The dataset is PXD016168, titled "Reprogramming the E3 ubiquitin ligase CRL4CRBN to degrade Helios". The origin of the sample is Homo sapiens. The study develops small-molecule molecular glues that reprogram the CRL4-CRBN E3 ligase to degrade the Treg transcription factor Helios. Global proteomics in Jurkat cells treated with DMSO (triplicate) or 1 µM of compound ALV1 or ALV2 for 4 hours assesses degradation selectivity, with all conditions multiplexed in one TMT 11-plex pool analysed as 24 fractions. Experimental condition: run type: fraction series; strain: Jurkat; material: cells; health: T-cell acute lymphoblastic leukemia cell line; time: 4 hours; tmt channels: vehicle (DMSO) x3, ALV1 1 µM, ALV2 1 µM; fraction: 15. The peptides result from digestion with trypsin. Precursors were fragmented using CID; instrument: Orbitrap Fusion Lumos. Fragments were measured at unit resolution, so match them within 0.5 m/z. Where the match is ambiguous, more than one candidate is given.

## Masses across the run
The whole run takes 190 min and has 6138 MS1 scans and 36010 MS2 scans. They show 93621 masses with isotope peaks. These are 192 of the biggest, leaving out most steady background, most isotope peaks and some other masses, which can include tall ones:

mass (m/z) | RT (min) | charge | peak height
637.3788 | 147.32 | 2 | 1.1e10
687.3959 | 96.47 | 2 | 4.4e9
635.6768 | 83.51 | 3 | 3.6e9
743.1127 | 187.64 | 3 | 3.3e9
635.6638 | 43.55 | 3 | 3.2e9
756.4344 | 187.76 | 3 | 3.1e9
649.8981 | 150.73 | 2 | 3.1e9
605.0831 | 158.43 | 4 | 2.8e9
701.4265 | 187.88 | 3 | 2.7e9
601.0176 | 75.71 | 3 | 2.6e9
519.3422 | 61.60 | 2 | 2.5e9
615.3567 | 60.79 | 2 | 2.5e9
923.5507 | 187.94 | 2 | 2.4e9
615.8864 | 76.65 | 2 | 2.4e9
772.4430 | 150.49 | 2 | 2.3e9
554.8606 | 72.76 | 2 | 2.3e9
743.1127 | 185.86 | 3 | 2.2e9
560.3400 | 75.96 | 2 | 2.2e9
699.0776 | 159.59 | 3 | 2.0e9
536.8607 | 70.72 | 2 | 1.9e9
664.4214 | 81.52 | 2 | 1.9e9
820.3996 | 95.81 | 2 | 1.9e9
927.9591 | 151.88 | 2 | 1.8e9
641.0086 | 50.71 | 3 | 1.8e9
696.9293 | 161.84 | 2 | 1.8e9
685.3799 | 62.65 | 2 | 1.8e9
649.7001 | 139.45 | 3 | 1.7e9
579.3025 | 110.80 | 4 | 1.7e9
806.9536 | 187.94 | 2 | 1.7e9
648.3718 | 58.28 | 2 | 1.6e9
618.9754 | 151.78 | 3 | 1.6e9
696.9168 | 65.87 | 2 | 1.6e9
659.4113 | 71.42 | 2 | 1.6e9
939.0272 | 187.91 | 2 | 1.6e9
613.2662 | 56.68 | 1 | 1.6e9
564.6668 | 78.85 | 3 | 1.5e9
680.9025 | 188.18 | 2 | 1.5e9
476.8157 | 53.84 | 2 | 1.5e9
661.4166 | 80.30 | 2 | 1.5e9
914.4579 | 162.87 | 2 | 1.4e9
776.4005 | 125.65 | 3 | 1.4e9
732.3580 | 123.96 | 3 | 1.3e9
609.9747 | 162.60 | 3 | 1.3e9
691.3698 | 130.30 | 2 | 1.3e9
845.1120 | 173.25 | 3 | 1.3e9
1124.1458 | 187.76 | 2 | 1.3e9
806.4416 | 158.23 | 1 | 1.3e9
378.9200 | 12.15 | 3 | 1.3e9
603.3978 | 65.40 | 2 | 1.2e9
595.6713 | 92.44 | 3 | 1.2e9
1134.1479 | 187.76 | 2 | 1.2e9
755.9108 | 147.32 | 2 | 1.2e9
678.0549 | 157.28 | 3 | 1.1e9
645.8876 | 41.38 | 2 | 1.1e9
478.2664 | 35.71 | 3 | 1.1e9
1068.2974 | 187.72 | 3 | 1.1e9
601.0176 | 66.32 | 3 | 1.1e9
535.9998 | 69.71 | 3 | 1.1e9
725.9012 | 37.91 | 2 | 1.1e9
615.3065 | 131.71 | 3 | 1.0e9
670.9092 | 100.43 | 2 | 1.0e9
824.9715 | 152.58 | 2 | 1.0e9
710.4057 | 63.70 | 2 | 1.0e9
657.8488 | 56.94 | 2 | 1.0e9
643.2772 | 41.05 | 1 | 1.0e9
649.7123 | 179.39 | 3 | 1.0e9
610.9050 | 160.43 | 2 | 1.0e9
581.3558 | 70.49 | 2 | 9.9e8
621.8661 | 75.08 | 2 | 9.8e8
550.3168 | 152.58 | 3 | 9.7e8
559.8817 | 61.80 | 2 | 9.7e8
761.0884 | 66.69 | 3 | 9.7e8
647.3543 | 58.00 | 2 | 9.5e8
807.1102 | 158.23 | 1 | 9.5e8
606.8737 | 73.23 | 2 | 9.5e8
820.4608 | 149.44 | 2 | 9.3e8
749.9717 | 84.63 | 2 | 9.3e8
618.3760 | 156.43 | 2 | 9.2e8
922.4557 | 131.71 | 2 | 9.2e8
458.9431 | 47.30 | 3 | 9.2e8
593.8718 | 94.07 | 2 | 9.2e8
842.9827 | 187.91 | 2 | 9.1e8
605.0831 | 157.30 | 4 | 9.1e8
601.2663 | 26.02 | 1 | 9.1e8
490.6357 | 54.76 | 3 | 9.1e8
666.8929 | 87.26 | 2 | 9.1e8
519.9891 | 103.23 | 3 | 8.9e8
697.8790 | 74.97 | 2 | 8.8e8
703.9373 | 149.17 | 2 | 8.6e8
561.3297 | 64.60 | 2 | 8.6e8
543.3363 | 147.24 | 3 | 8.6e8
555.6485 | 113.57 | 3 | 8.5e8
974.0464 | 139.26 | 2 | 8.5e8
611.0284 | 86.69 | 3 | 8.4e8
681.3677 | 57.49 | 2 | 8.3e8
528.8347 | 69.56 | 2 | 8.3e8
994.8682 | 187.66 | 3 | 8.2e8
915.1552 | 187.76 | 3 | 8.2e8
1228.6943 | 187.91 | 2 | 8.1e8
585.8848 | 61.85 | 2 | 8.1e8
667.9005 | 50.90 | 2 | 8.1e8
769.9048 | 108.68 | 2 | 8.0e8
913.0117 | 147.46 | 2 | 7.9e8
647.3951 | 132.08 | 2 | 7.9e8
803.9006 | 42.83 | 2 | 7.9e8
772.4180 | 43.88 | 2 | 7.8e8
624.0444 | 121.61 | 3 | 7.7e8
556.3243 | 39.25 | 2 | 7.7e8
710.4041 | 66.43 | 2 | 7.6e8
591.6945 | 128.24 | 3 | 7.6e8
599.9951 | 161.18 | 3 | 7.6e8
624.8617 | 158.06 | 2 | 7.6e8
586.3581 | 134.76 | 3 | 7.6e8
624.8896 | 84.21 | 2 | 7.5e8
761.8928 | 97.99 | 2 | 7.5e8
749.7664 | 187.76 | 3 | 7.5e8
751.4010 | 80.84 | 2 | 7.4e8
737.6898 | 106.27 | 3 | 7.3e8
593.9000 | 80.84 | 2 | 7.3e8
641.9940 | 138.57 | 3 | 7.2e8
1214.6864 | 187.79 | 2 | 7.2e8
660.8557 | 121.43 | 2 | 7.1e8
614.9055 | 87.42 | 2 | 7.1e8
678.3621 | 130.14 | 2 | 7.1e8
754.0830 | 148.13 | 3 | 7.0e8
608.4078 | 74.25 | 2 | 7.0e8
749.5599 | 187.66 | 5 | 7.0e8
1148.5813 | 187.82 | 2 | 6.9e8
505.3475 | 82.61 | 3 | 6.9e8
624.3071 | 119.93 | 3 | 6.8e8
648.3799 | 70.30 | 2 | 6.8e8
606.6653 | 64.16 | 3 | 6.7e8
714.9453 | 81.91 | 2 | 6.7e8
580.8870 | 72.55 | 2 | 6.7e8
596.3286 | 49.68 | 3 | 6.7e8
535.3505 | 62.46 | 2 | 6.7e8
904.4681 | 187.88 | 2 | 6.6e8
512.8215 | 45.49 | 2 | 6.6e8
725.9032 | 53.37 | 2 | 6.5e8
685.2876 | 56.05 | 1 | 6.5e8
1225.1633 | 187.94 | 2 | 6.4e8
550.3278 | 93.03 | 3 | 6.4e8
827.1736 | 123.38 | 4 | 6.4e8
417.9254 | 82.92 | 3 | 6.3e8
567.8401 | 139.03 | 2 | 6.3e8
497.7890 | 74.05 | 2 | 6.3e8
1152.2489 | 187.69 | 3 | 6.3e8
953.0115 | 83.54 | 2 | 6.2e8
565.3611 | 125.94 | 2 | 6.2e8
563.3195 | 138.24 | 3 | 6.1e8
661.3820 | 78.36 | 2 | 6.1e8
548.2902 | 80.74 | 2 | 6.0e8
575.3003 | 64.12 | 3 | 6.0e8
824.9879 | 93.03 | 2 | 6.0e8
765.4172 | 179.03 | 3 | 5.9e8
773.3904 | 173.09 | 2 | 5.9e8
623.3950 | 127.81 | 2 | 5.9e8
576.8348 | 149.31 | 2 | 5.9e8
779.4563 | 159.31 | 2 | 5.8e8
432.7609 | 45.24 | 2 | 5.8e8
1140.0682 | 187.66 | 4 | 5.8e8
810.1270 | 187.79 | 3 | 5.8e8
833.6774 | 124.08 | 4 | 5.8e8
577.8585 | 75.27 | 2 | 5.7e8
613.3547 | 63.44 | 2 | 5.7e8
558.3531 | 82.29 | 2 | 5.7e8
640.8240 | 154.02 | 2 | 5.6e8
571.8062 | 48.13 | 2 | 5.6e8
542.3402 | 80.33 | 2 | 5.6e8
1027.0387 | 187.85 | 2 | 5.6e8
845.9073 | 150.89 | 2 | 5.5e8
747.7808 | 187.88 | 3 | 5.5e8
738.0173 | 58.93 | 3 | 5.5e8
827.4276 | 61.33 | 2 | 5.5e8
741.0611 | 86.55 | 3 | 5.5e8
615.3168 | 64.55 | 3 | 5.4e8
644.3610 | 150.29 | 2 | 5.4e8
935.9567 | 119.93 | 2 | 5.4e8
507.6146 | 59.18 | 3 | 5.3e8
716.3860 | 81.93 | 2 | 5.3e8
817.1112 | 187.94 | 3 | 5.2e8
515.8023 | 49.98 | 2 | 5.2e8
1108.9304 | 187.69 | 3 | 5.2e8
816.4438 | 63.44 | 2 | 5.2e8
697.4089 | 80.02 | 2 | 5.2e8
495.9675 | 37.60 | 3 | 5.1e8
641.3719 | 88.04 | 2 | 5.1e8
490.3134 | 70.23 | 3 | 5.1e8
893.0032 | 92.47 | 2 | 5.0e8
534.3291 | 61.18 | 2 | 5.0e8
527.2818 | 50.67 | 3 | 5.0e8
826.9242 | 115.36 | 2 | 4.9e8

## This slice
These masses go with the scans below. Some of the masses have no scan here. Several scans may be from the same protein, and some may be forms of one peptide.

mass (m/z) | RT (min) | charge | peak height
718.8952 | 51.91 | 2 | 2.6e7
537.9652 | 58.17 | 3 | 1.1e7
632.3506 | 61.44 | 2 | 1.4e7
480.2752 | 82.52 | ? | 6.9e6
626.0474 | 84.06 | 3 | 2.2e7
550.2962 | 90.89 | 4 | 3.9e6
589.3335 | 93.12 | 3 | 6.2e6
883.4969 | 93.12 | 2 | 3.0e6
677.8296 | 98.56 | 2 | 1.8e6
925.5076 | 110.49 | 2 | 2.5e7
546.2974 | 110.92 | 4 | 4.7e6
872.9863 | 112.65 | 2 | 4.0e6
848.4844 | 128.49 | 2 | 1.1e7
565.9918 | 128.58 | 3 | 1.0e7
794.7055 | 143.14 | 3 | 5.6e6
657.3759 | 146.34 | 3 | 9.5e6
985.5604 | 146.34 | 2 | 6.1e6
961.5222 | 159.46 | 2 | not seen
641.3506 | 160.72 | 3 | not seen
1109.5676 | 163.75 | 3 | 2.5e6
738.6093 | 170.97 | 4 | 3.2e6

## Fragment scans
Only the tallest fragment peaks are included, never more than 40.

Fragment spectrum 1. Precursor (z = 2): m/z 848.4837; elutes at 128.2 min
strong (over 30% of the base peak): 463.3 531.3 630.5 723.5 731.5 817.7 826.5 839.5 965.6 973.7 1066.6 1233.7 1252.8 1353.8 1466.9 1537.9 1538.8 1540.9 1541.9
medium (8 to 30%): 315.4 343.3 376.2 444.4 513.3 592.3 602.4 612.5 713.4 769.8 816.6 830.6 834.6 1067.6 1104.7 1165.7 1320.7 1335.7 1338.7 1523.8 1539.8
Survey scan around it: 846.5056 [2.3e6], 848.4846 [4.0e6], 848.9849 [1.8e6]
Top candidate: [+229.1629]-LTSVTLEMESK[+229.1629]
ID confidence: 0.99
Lower-ranked matches: none
What each peak is: y1 at 376.2; y2 at 463.3; y3 at 592.3; y4 at 723.5; y6 at 965.6; y7 at 1066.6; y8 at 1165.7; y9 at 1252.8; y10 at 1353.8; b1 at 343.3; b2 at 444.4; b3 at 531.3; b4 at 630.5; b5 at 731.5; b7 at 973.7; b8 at 1104.7; b9 at 1233.7; b10 at 1320.7; y10-H2O at 1335.7; b3-H2O at 513.3; b4-H2O at 612.5; b5-H2O at 713.4; b6-H2O at 826.5; a1 at 315.4; a4 at 602.4; a6 at 816.6; precursor-H2O²⁺ at 839.5; y7 isotope at 1067.6

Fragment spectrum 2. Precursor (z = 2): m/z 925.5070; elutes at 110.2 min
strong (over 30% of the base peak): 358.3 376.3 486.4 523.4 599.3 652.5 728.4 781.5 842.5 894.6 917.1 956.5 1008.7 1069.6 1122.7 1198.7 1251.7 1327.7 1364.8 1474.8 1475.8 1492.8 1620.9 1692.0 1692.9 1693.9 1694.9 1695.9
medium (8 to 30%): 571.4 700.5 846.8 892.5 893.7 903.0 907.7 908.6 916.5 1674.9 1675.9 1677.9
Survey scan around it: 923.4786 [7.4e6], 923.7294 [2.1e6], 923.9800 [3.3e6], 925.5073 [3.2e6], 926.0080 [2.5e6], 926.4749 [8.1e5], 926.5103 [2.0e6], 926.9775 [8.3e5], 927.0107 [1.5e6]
Top candidate: [+229.1629]-QQLENNLEEFK[+229.1629]
ID confidence: 0.99
Lower-ranked matches: none
What each peak is: y1 at 376.3; y2 at 523.4; y3 at 652.5; y4 at 781.5; y5 at 894.6; y6 at 1008.7; y7 at 1122.7; y8 at 1251.7; y9 at 1364.8; y10 at 1492.8; b1 at 358.3; b2 at 486.4; b3 at 599.3; b4 at 728.4; b5 at 842.5; b6 at 956.5; b7 at 1069.6; b8 at 1198.7; b9 at 1327.7; b10 at 1474.8; a3 at 571.4; a4 at 700.5; precursor-H2O²⁺ at 916.5; b10 isotope at 1475.8

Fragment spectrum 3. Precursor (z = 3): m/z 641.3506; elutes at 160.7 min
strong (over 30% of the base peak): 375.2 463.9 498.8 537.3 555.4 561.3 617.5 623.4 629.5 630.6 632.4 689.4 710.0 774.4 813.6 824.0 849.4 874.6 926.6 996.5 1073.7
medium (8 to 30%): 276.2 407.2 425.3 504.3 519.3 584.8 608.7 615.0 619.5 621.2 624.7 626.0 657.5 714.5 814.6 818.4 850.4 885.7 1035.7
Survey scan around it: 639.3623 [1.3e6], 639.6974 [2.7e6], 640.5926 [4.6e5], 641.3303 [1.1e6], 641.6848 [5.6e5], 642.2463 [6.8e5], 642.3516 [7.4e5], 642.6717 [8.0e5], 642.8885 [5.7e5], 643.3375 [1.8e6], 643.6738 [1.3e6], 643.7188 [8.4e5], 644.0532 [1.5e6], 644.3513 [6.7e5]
Top candidate: [+229.1629]-VQSLGVLFC[+57.0215]QGEVTR
ID confidence: 0.99
Lower-ranked matches: none
What each peak is: y2 at 276.2; y3 at 375.2; y4 at 504.3; y5 at 561.3; y6 at 689.4; y7 at 849.4; y7²⁺ at 425.3; y8 at 996.5; y8²⁺ at 498.8; y9²⁺ at 555.4; b4 at 657.5; b5 at 714.5; b6 at 813.6; b6²⁺ at 407.2; b7 at 926.6; b7²⁺ at 463.9; b8 at 1073.7; b8²⁺ at 537.3; b9²⁺ at 617.5; b11²⁺ at 710.0; b12²⁺ at 774.4; b13²⁺ at 824.0; b14²⁺ at 874.6; b9-H2O²⁺ at 608.7; b6 isotope at 814.6; y7 isotope at 850.4

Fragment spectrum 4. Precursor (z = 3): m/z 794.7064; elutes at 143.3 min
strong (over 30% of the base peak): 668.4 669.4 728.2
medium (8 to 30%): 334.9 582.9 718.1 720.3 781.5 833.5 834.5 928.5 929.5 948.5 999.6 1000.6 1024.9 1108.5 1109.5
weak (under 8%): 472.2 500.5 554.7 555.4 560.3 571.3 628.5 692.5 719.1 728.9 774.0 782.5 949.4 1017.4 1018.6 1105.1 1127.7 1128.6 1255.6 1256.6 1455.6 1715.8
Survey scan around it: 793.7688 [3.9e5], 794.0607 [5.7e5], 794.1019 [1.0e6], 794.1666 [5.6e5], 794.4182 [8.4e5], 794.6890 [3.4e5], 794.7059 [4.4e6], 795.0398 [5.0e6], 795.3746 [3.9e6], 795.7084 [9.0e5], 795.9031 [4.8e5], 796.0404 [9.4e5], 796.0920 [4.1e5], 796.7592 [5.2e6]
Top candidate: [+229.1629]-DSQC[+57.0215]IDC[+57.0215]FQAFLPVHC[+57.0215]R
ID confidence: 0.99
Lower-ranked matches: none
What each peak is: y3 at 472.2; y4 at 571.3; y5 at 668.4; y5²⁺ at 334.9; y6 at 781.5; y7 at 928.5; y8 at 999.6; y8²⁺ at 500.5; y9 at 1127.7; y11²⁺ at 718.1; b3 at 560.3; b4 at 720.3; b5 at 833.5; b6 at 948.5; b7 at 1108.5; b8 at 1255.6; b8²⁺ at 628.5; b10²⁺ at 728.2; b15²⁺ at 1024.9; y5 isotope at 669.4; y6 isotope at 782.5; b5 isotope at 834.5; y7 isotope at 929.5; b6 isotope at 949.4; b7 isotope at 1109.5; b8 isotope at 1256.6

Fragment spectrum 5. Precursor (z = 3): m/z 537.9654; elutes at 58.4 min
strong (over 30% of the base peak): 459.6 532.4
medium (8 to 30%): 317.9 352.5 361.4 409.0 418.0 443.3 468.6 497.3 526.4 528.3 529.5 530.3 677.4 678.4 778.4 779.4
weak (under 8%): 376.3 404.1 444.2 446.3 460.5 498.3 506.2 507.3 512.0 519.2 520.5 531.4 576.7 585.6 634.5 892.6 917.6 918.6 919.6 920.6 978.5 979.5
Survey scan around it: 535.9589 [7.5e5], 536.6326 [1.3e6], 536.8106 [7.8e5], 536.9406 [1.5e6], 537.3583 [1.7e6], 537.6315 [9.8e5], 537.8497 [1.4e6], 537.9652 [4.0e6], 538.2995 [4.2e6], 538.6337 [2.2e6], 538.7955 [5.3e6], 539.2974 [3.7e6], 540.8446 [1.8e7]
Top candidate: [+229.1629]-GPIHSLTFSPNGR
ID confidence: 0.95
Lower-ranked matches: none
What each peak is: y4 at 443.3; y5 at 530.3; y6 at 677.4; y7 at 778.4; y8²⁺ at 446.3; y9 at 978.5; b3 at 497.3; b4 at 634.5; b4²⁺ at 317.9; b5²⁺ at 361.4; b6²⁺ at 418.0; b7²⁺ at 468.6; b6-H2O²⁺ at 409.0; b7-H2O at 917.6; b7-H2O²⁺ at 459.6; precursor-H2O³⁺ at 532.4; y4 isotope at 444.2; b3 isotope at 498.3; y5 isotope at 531.4

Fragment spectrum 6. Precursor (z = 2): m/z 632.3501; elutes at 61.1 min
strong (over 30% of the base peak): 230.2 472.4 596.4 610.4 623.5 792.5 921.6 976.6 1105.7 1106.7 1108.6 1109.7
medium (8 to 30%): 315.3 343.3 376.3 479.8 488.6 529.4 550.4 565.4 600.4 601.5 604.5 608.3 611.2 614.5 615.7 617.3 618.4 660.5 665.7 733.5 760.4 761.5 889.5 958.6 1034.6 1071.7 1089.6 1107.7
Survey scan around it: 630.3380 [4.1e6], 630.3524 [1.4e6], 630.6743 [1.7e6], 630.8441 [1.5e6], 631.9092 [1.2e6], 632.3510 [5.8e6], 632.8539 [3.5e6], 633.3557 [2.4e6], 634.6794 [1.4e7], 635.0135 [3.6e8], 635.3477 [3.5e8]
Top candidate: [+229.1629]-IEGMTQSLR
ID confidence: 0.99
Lower-ranked matches: none
What each peak is: y5 at 604.5; y7 at 792.5; y8 at 921.6; b1 at 343.3; b2 at 472.4; b3 at 529.4; b4 at 660.5; b5 at 761.5; b6 at 889.5; b7 at 976.6; b8 at 1089.6; b7-H2O at 958.6; b8-H2O at 1071.7; a1 at 315.3; a5 at 733.5; precursor-H2O²⁺ at 623.5

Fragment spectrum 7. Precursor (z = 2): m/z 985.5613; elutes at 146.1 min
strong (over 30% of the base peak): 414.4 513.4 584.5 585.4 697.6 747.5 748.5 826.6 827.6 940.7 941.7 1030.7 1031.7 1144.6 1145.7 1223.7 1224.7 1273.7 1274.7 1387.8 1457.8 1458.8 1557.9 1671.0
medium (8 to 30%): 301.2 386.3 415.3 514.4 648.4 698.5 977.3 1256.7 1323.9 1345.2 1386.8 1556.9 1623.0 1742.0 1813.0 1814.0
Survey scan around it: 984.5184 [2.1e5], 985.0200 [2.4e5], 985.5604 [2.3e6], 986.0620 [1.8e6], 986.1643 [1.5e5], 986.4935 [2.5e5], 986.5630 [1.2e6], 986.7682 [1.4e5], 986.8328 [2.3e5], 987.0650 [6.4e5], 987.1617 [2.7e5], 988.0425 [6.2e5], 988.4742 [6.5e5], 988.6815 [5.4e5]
Top candidate: [+229.1629]-AIVAIENPADVSVISSR
ID confidence: 0.99
Lower-ranked matches: none
What each peak is: y6 at 648.4; y7 at 747.5; y10 at 1030.7; y11 at 1144.6; y12 at 1273.7; y13 at 1386.8; y14 at 1457.8; y15 at 1556.9; b1 at 301.2; b2 at 414.4; b3 at 513.4; b4 at 584.5; b5 at 697.6; b6 at 826.6; b7 at 940.7; b10 at 1223.7; y12-NH3 at 1256.7; a2 at 386.3; b2 isotope at 415.3; b3 isotope at 514.4; b4 isotope at 585.4; b5 isotope at 698.5

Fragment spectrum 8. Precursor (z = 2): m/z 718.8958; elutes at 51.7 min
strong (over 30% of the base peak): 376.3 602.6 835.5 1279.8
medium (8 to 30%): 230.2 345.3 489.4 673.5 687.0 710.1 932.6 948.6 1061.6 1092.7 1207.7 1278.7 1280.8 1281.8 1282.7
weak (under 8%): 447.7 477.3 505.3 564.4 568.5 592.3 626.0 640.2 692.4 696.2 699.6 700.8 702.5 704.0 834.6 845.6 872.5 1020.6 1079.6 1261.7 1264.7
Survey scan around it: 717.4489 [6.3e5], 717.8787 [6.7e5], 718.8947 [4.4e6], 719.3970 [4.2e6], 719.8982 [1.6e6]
Top candidate: [+229.1629]-DC[+57.0215]SQDLLK[+229.1629]
ID confidence: 0.99
Lower-ranked matches: none
What each peak is: y1 at 376.3; y2 at 489.4; y3 at 602.6; y5 at 845.6; y6 at 932.6; y7 at 1092.7; b1 at 345.3; b2 at 505.3; b3 at 592.3; b5 at 835.5; b6 at 948.6; b7 at 1061.6; y4-H2O at 699.6; b4-H2O at 702.5; a2 at 477.3; a3 at 564.4; a4 at 692.4; precursor-H2O²⁺ at 710.1

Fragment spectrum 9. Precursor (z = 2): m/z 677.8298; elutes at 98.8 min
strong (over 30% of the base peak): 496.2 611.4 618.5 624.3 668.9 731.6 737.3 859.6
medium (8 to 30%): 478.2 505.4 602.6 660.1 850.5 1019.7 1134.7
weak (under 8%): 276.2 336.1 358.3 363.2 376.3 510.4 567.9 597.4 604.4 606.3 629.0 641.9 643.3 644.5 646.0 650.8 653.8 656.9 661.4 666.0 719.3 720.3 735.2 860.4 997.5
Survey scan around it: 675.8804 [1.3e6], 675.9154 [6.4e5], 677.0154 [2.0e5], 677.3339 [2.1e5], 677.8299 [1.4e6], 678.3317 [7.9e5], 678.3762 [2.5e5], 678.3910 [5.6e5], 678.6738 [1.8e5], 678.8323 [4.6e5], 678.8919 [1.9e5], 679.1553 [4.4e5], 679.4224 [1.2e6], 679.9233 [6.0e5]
Top candidate: [+229.1629]-QFILQC[+57.0215]DSD
ID confidence: 0.99
Lower-ranked matches: none
What each peak is: y3 at 336.1; y4 at 496.2; y5 at 624.3; y6 at 737.3; y7 at 850.5; y8 at 997.5; b1 at 358.3; b2 at 505.4; b3 at 618.5; b4 at 731.6; b5 at 859.6; b6 at 1019.7; b7 at 1134.7; y4-H2O at 478.2; y5-H2O at 606.3; y6-H2O at 719.3; precursor-H2O²⁺ at 668.9; b5 isotope at 860.4

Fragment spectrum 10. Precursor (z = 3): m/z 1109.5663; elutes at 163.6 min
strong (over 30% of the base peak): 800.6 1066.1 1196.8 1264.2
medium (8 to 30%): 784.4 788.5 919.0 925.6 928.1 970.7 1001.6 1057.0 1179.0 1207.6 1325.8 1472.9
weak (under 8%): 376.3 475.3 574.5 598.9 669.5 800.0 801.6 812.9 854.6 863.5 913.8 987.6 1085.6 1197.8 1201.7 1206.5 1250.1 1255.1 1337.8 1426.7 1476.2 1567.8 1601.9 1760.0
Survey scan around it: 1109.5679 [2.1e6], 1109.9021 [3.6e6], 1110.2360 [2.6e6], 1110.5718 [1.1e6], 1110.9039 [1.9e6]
Top candidate: [+229.1629]-AVMSGIHPAEDTEGTEFEPEGLPEVVK[+229.1629]
ID confidence: 0.99
Lower-ranked matches: none
What each peak is: y1 at 376.3; y2 at 475.3; y3 at 574.5; y5 at 800.6; y6 at 913.8; y7 at 970.7; y9 at 1196.8; y9²⁺ at 598.9; y10 at 1325.8; y11 at 1472.9; y12 at 1601.9; y14 at 1760.0; y20²⁺ at 1201.7; b6 at 788.5; b7 at 925.6; b11 at 1337.8; b11²⁺ at 669.5; b13 at 1567.8; b13²⁺ at 784.4; b14²⁺ at 812.9; b15²⁺ at 863.5; b16²⁺ at 928.1; b17²⁺ at 1001.6; b18²⁺ at 1066.1; b20²⁺ at 1179.0; b21²⁺ at 1207.6; b22²⁺ at 1264.2; b25²⁺ at 1426.7; b26²⁺ at 1476.2; b15-H2O²⁺ at 854.6; b16-H2O²⁺ at 919.0; b18-H2O²⁺ at 1057.0; b22-H2O²⁺ at 1255.1; y9 isotope at 1197.8

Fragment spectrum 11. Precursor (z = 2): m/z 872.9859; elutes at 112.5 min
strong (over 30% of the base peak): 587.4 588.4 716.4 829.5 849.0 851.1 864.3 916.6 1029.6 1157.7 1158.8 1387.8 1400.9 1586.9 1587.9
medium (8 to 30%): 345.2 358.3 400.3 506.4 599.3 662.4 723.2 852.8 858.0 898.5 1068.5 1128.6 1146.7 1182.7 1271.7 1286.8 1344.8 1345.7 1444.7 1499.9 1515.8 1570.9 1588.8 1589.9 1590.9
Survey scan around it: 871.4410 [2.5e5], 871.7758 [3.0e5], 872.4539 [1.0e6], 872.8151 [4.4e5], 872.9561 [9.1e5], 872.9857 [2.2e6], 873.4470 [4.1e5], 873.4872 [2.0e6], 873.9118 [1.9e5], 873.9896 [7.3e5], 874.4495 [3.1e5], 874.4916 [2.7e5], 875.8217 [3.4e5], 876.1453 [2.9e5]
Top candidate: [+229.1629]-QTEQLSLELEVAR
ID confidence: 0.99
Lower-ranked matches: none
What each peak is: y3 at 345.2; y5 at 587.4; y8 at 916.6; y9 at 1029.6; y10 at 1157.7; y11 at 1286.8; y12 at 1387.8; b1 at 358.3; b8 at 1158.8; b9 at 1271.7; b10 at 1400.9; b11 at 1499.9; b12 at 1570.9; y9-H2O²⁺ at 506.4; y6 or b4 at 716.4; y7 or b5 at 829.5; b6-H2O or y8-H2O at 898.5; precursor-H2O²⁺ at 864.3

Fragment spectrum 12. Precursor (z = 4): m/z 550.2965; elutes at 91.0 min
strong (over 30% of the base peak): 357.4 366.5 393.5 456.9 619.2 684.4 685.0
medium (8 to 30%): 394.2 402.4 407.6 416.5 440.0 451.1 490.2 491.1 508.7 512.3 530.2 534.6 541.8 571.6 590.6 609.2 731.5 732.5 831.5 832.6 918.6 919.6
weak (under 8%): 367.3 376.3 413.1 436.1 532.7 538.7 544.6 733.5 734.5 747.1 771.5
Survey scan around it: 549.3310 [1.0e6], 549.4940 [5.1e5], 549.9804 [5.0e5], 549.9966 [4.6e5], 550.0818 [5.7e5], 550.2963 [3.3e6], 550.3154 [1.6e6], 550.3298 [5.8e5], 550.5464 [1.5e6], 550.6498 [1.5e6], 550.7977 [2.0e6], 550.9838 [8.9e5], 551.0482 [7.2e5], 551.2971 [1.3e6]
Top candidate: [+229.1629]-LM[+15.9949]ANGVMGDGHPLFHK[+229.1629]
ID confidence: 0.98
Lower-ranked matches: none
What each peak is: y1 at 376.3; y5²⁺ at 436.1; y7²⁺ at 532.7; y8²⁺ at 590.6; y8³⁺ at 394.2; y9²⁺ at 619.2; y9³⁺ at 413.1; y10²⁺ at 684.4; y10³⁺ at 456.9; b2 at 490.2; b5 at 732.5; b6 at 831.5; b2 isotope at 491.1; b5 isotope at 733.5

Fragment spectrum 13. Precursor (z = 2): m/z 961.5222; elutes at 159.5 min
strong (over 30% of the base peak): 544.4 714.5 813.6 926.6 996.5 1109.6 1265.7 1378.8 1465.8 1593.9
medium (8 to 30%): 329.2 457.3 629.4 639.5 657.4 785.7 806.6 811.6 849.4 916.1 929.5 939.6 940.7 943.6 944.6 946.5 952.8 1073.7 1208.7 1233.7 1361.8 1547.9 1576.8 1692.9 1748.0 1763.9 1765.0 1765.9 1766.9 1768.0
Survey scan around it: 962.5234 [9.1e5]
Same neutral mass as scan 3, at another charge. Recurring here: that scan's b4, b5, b6, b7, b8, y7 and y8.
Top candidate: [+229.1629]-VQSLGVLFC[+57.0215]QGEVTR
ID confidence: 0.99
Lower-ranked matches: none
What each peak is: y7 at 849.4; y8 at 996.5; y9 at 1109.6; y10 at 1208.7; y11 at 1265.7; y12 at 1378.8; y13 at 1465.8; y14 at 1593.9; b1 at 329.2; b2 at 457.3; b3 at 544.4; b4 at 657.4; b5 at 714.5; b6 at 813.6; b7 at 926.6; b8 at 1073.7; b9 at 1233.7; b10 at 1361.8; b12 at 1547.9; b14 at 1748.0; y14-NH3 at 1576.8; b4-H2O at 639.5; a4 at 629.4; a6 at 785.7; precursor-H2O²⁺ at 952.8

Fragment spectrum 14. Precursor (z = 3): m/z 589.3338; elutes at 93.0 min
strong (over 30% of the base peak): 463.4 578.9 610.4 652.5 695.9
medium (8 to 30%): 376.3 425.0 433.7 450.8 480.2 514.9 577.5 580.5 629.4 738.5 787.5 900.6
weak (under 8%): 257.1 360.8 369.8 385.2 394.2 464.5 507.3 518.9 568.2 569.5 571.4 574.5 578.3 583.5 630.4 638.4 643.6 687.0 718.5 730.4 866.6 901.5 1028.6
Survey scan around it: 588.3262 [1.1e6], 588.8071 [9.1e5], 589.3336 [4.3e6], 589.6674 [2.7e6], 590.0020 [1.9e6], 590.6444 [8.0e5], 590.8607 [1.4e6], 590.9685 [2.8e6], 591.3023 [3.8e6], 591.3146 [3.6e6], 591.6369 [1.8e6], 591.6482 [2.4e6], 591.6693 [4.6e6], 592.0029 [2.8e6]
Top candidate: [+229.1629]-DGNITGIQQFSK[+229.1629]
ID confidence: 0.99
Lower-ranked matches: none
What each peak is: y1 at 376.3; y2 at 463.4; y3 at 610.4; y4 at 738.5; y4²⁺ at 369.8; y5 at 866.6; y5²⁺ at 433.7; y7²⁺ at 518.9; y8²⁺ at 569.5; b4 at 629.4; b5 at 730.4; b6 at 787.5; b6²⁺ at 394.2; b7 at 900.6; b7²⁺ at 450.8; b8 at 1028.6; b8²⁺ at 514.9; b9²⁺ at 578.9; b10²⁺ at 652.5; b11²⁺ at 695.9; b11-H2O²⁺ at 687.0; y2 isotope at 464.5; b4 isotope at 630.4; b7 isotope at 901.5

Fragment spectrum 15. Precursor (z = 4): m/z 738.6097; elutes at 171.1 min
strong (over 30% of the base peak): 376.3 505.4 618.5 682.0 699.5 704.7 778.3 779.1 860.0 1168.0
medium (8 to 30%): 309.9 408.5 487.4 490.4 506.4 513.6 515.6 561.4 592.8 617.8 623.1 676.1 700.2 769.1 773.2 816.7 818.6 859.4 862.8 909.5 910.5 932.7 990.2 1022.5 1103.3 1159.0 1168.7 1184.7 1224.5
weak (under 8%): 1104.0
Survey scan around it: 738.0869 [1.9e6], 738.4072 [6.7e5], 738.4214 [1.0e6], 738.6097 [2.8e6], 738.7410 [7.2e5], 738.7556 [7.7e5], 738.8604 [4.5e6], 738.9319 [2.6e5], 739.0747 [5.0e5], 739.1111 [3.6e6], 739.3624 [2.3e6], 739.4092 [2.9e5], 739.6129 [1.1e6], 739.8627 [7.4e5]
Top candidate: EHPWEVMPDLYFYRDPEEIEK[+229.1629]
ID confidence: 0.99
Lower-ranked matches: none
What each peak is: y1 at 376.3; y2 at 505.4; y3 at 618.5; y3²⁺ at 309.9; y8²⁺ at 623.1; y9²⁺ at 704.7; y14²⁺ at 1022.5; y14³⁺ at 682.0; b7 at 909.5; b9²⁺ at 561.4; b10²⁺ at 617.8; b11²⁺ at 699.5; b12²⁺ at 773.2; b14²⁺ at 932.7; b15²⁺ at 990.2; b17²⁺ at 1103.3; b18²⁺ at 1168.0; b19²⁺ at 1224.5; b19³⁺ at 816.7; y10-H2O²⁺ at 769.1; y2-H2O or y6²⁺ at 487.4; y10²⁺ or b6 at 778.3; y2 isotope at 506.4; b7 isotope at 910.5

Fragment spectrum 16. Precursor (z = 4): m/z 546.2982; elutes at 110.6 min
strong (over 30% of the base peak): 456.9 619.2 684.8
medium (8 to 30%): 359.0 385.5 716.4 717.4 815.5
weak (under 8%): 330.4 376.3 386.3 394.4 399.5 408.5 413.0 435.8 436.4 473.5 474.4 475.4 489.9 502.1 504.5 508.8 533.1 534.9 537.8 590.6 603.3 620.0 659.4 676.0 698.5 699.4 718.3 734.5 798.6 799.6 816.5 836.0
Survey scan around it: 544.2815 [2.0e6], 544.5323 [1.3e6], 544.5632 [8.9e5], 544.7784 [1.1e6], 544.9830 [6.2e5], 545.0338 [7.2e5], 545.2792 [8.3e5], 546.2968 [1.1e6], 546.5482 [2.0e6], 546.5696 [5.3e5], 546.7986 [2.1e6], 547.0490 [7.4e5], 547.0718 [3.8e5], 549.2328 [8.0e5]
Compared with scan 12, the neutral mass is about 15.99 Da lighter. Recurring here: scan 12's y1, y8²⁺, y9²⁺, y10²⁺ and y10³⁺. Shifted by that mass: that scan's b2 to 474.4, b5 to 716.4, b6 to 815.5.
Top candidate: [+229.1629]-LMANGVMGDGHPLFHK[+229.1629]
ID confidence: 0.99
Lower-ranked matches: none
What each peak is: y1 at 376.3; y8²⁺ at 590.6; y9²⁺ at 619.2; y10²⁺ at 684.8; y10³⁺ at 456.9; b2 at 474.4; b5 at 716.4; b5²⁺ at 359.0; b6 at 815.5; b5-H2O at 698.5; b2 isotope at 475.4; b5 isotope at 717.4; b6 isotope at 816.5

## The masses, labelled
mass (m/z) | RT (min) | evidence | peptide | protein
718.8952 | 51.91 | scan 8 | [+229.1629]-DC[+57.0215]SQDLLK[+229.1629] | CENPF
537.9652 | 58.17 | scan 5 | [+229.1629]-GPIHSLTFSPNGR | TAF5
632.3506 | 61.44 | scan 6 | [+229.1629]-IEGMTQSLR | CENPF
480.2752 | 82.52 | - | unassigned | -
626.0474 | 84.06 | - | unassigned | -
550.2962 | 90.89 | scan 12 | [+229.1629]-LM[+15.9949]ANGVMGDGHPLFHK[+229.1629] | CHD8
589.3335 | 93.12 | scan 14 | [+229.1629]-DGNITGIQQFSK[+229.1629] | CHD8
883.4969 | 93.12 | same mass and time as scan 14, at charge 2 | [+229.1629]-DGNITGIQQFSK[+229.1629] | CHD8
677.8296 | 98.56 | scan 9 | [+229.1629]-QFILQC[+57.0215]DSD | GRK2
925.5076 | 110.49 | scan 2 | [+229.1629]-QQLENNLEEFK[+229.1629] | CENPF
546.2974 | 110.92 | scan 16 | [+229.1629]-LMANGVMGDGHPLFHK[+229.1629] | CHD8
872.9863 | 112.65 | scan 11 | [+229.1629]-QTEQLSLELEVAR | CENPF
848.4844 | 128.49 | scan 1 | [+229.1629]-LTSVTLEMESK[+229.1629] | CENPF
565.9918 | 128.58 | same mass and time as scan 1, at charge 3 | [+229.1629]-LTSVTLEMESK[+229.1629] | CENPF
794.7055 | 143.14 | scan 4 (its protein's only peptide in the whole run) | [+229.1629]-DSQC[+57.0215]IDC[+57.0215]FQAFLPVHC[+57.0215]R | PIGX (rests on one peptide)
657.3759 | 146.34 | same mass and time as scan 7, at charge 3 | [+229.1629]-AIVAIENPADVSVISSR | RPSA2 (or a close relative)
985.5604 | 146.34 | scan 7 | [+229.1629]-AIVAIENPADVSVISSR | RPSA2 (or a close relative)
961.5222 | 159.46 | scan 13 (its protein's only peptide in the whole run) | [+229.1629]-VQSLGVLFC[+57.0215]QGEVTR | FOXRED1 (rests on one peptide)
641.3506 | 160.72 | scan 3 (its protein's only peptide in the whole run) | [+229.1629]-VQSLGVLFC[+57.0215]QGEVTR | FOXRED1 (rests on one peptide)
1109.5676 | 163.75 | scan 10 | [+229.1629]-AVMSGIHPAEDTEGTEFEPEGLPEVVK[+229.1629] | CENPF
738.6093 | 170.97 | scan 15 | EHPWEVMPDLYFYRDPEEIEK[+229.1629] | RPSA2 (or a close relative)

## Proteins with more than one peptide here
- Scans 1, 2, 6, 8, 10 and 11: 6 peptides of Centromere protein F (CENPF, P49454). These scans cover residues 447-457, 568-575, 1613-1623, 1630-1642, 2373-2381 and 2960-2986 of its 3114 residues.
- Scans 7 and 15: 2 peptides of Small ribosomal subunit protein uS2B (RPSA2, A0A8I5KQE6). These scans cover residues 64-80 and 192-212 of its 295 residues. Each could also come from a close relative.
- Scans 12, 14 and 16: 2 peptides of Chromodomain-helicase-DNA-binding protein 8 (CHD8, Q9HCK8). These scans cover residues 1289-1300 and 2270-2285 of its 2581 residues.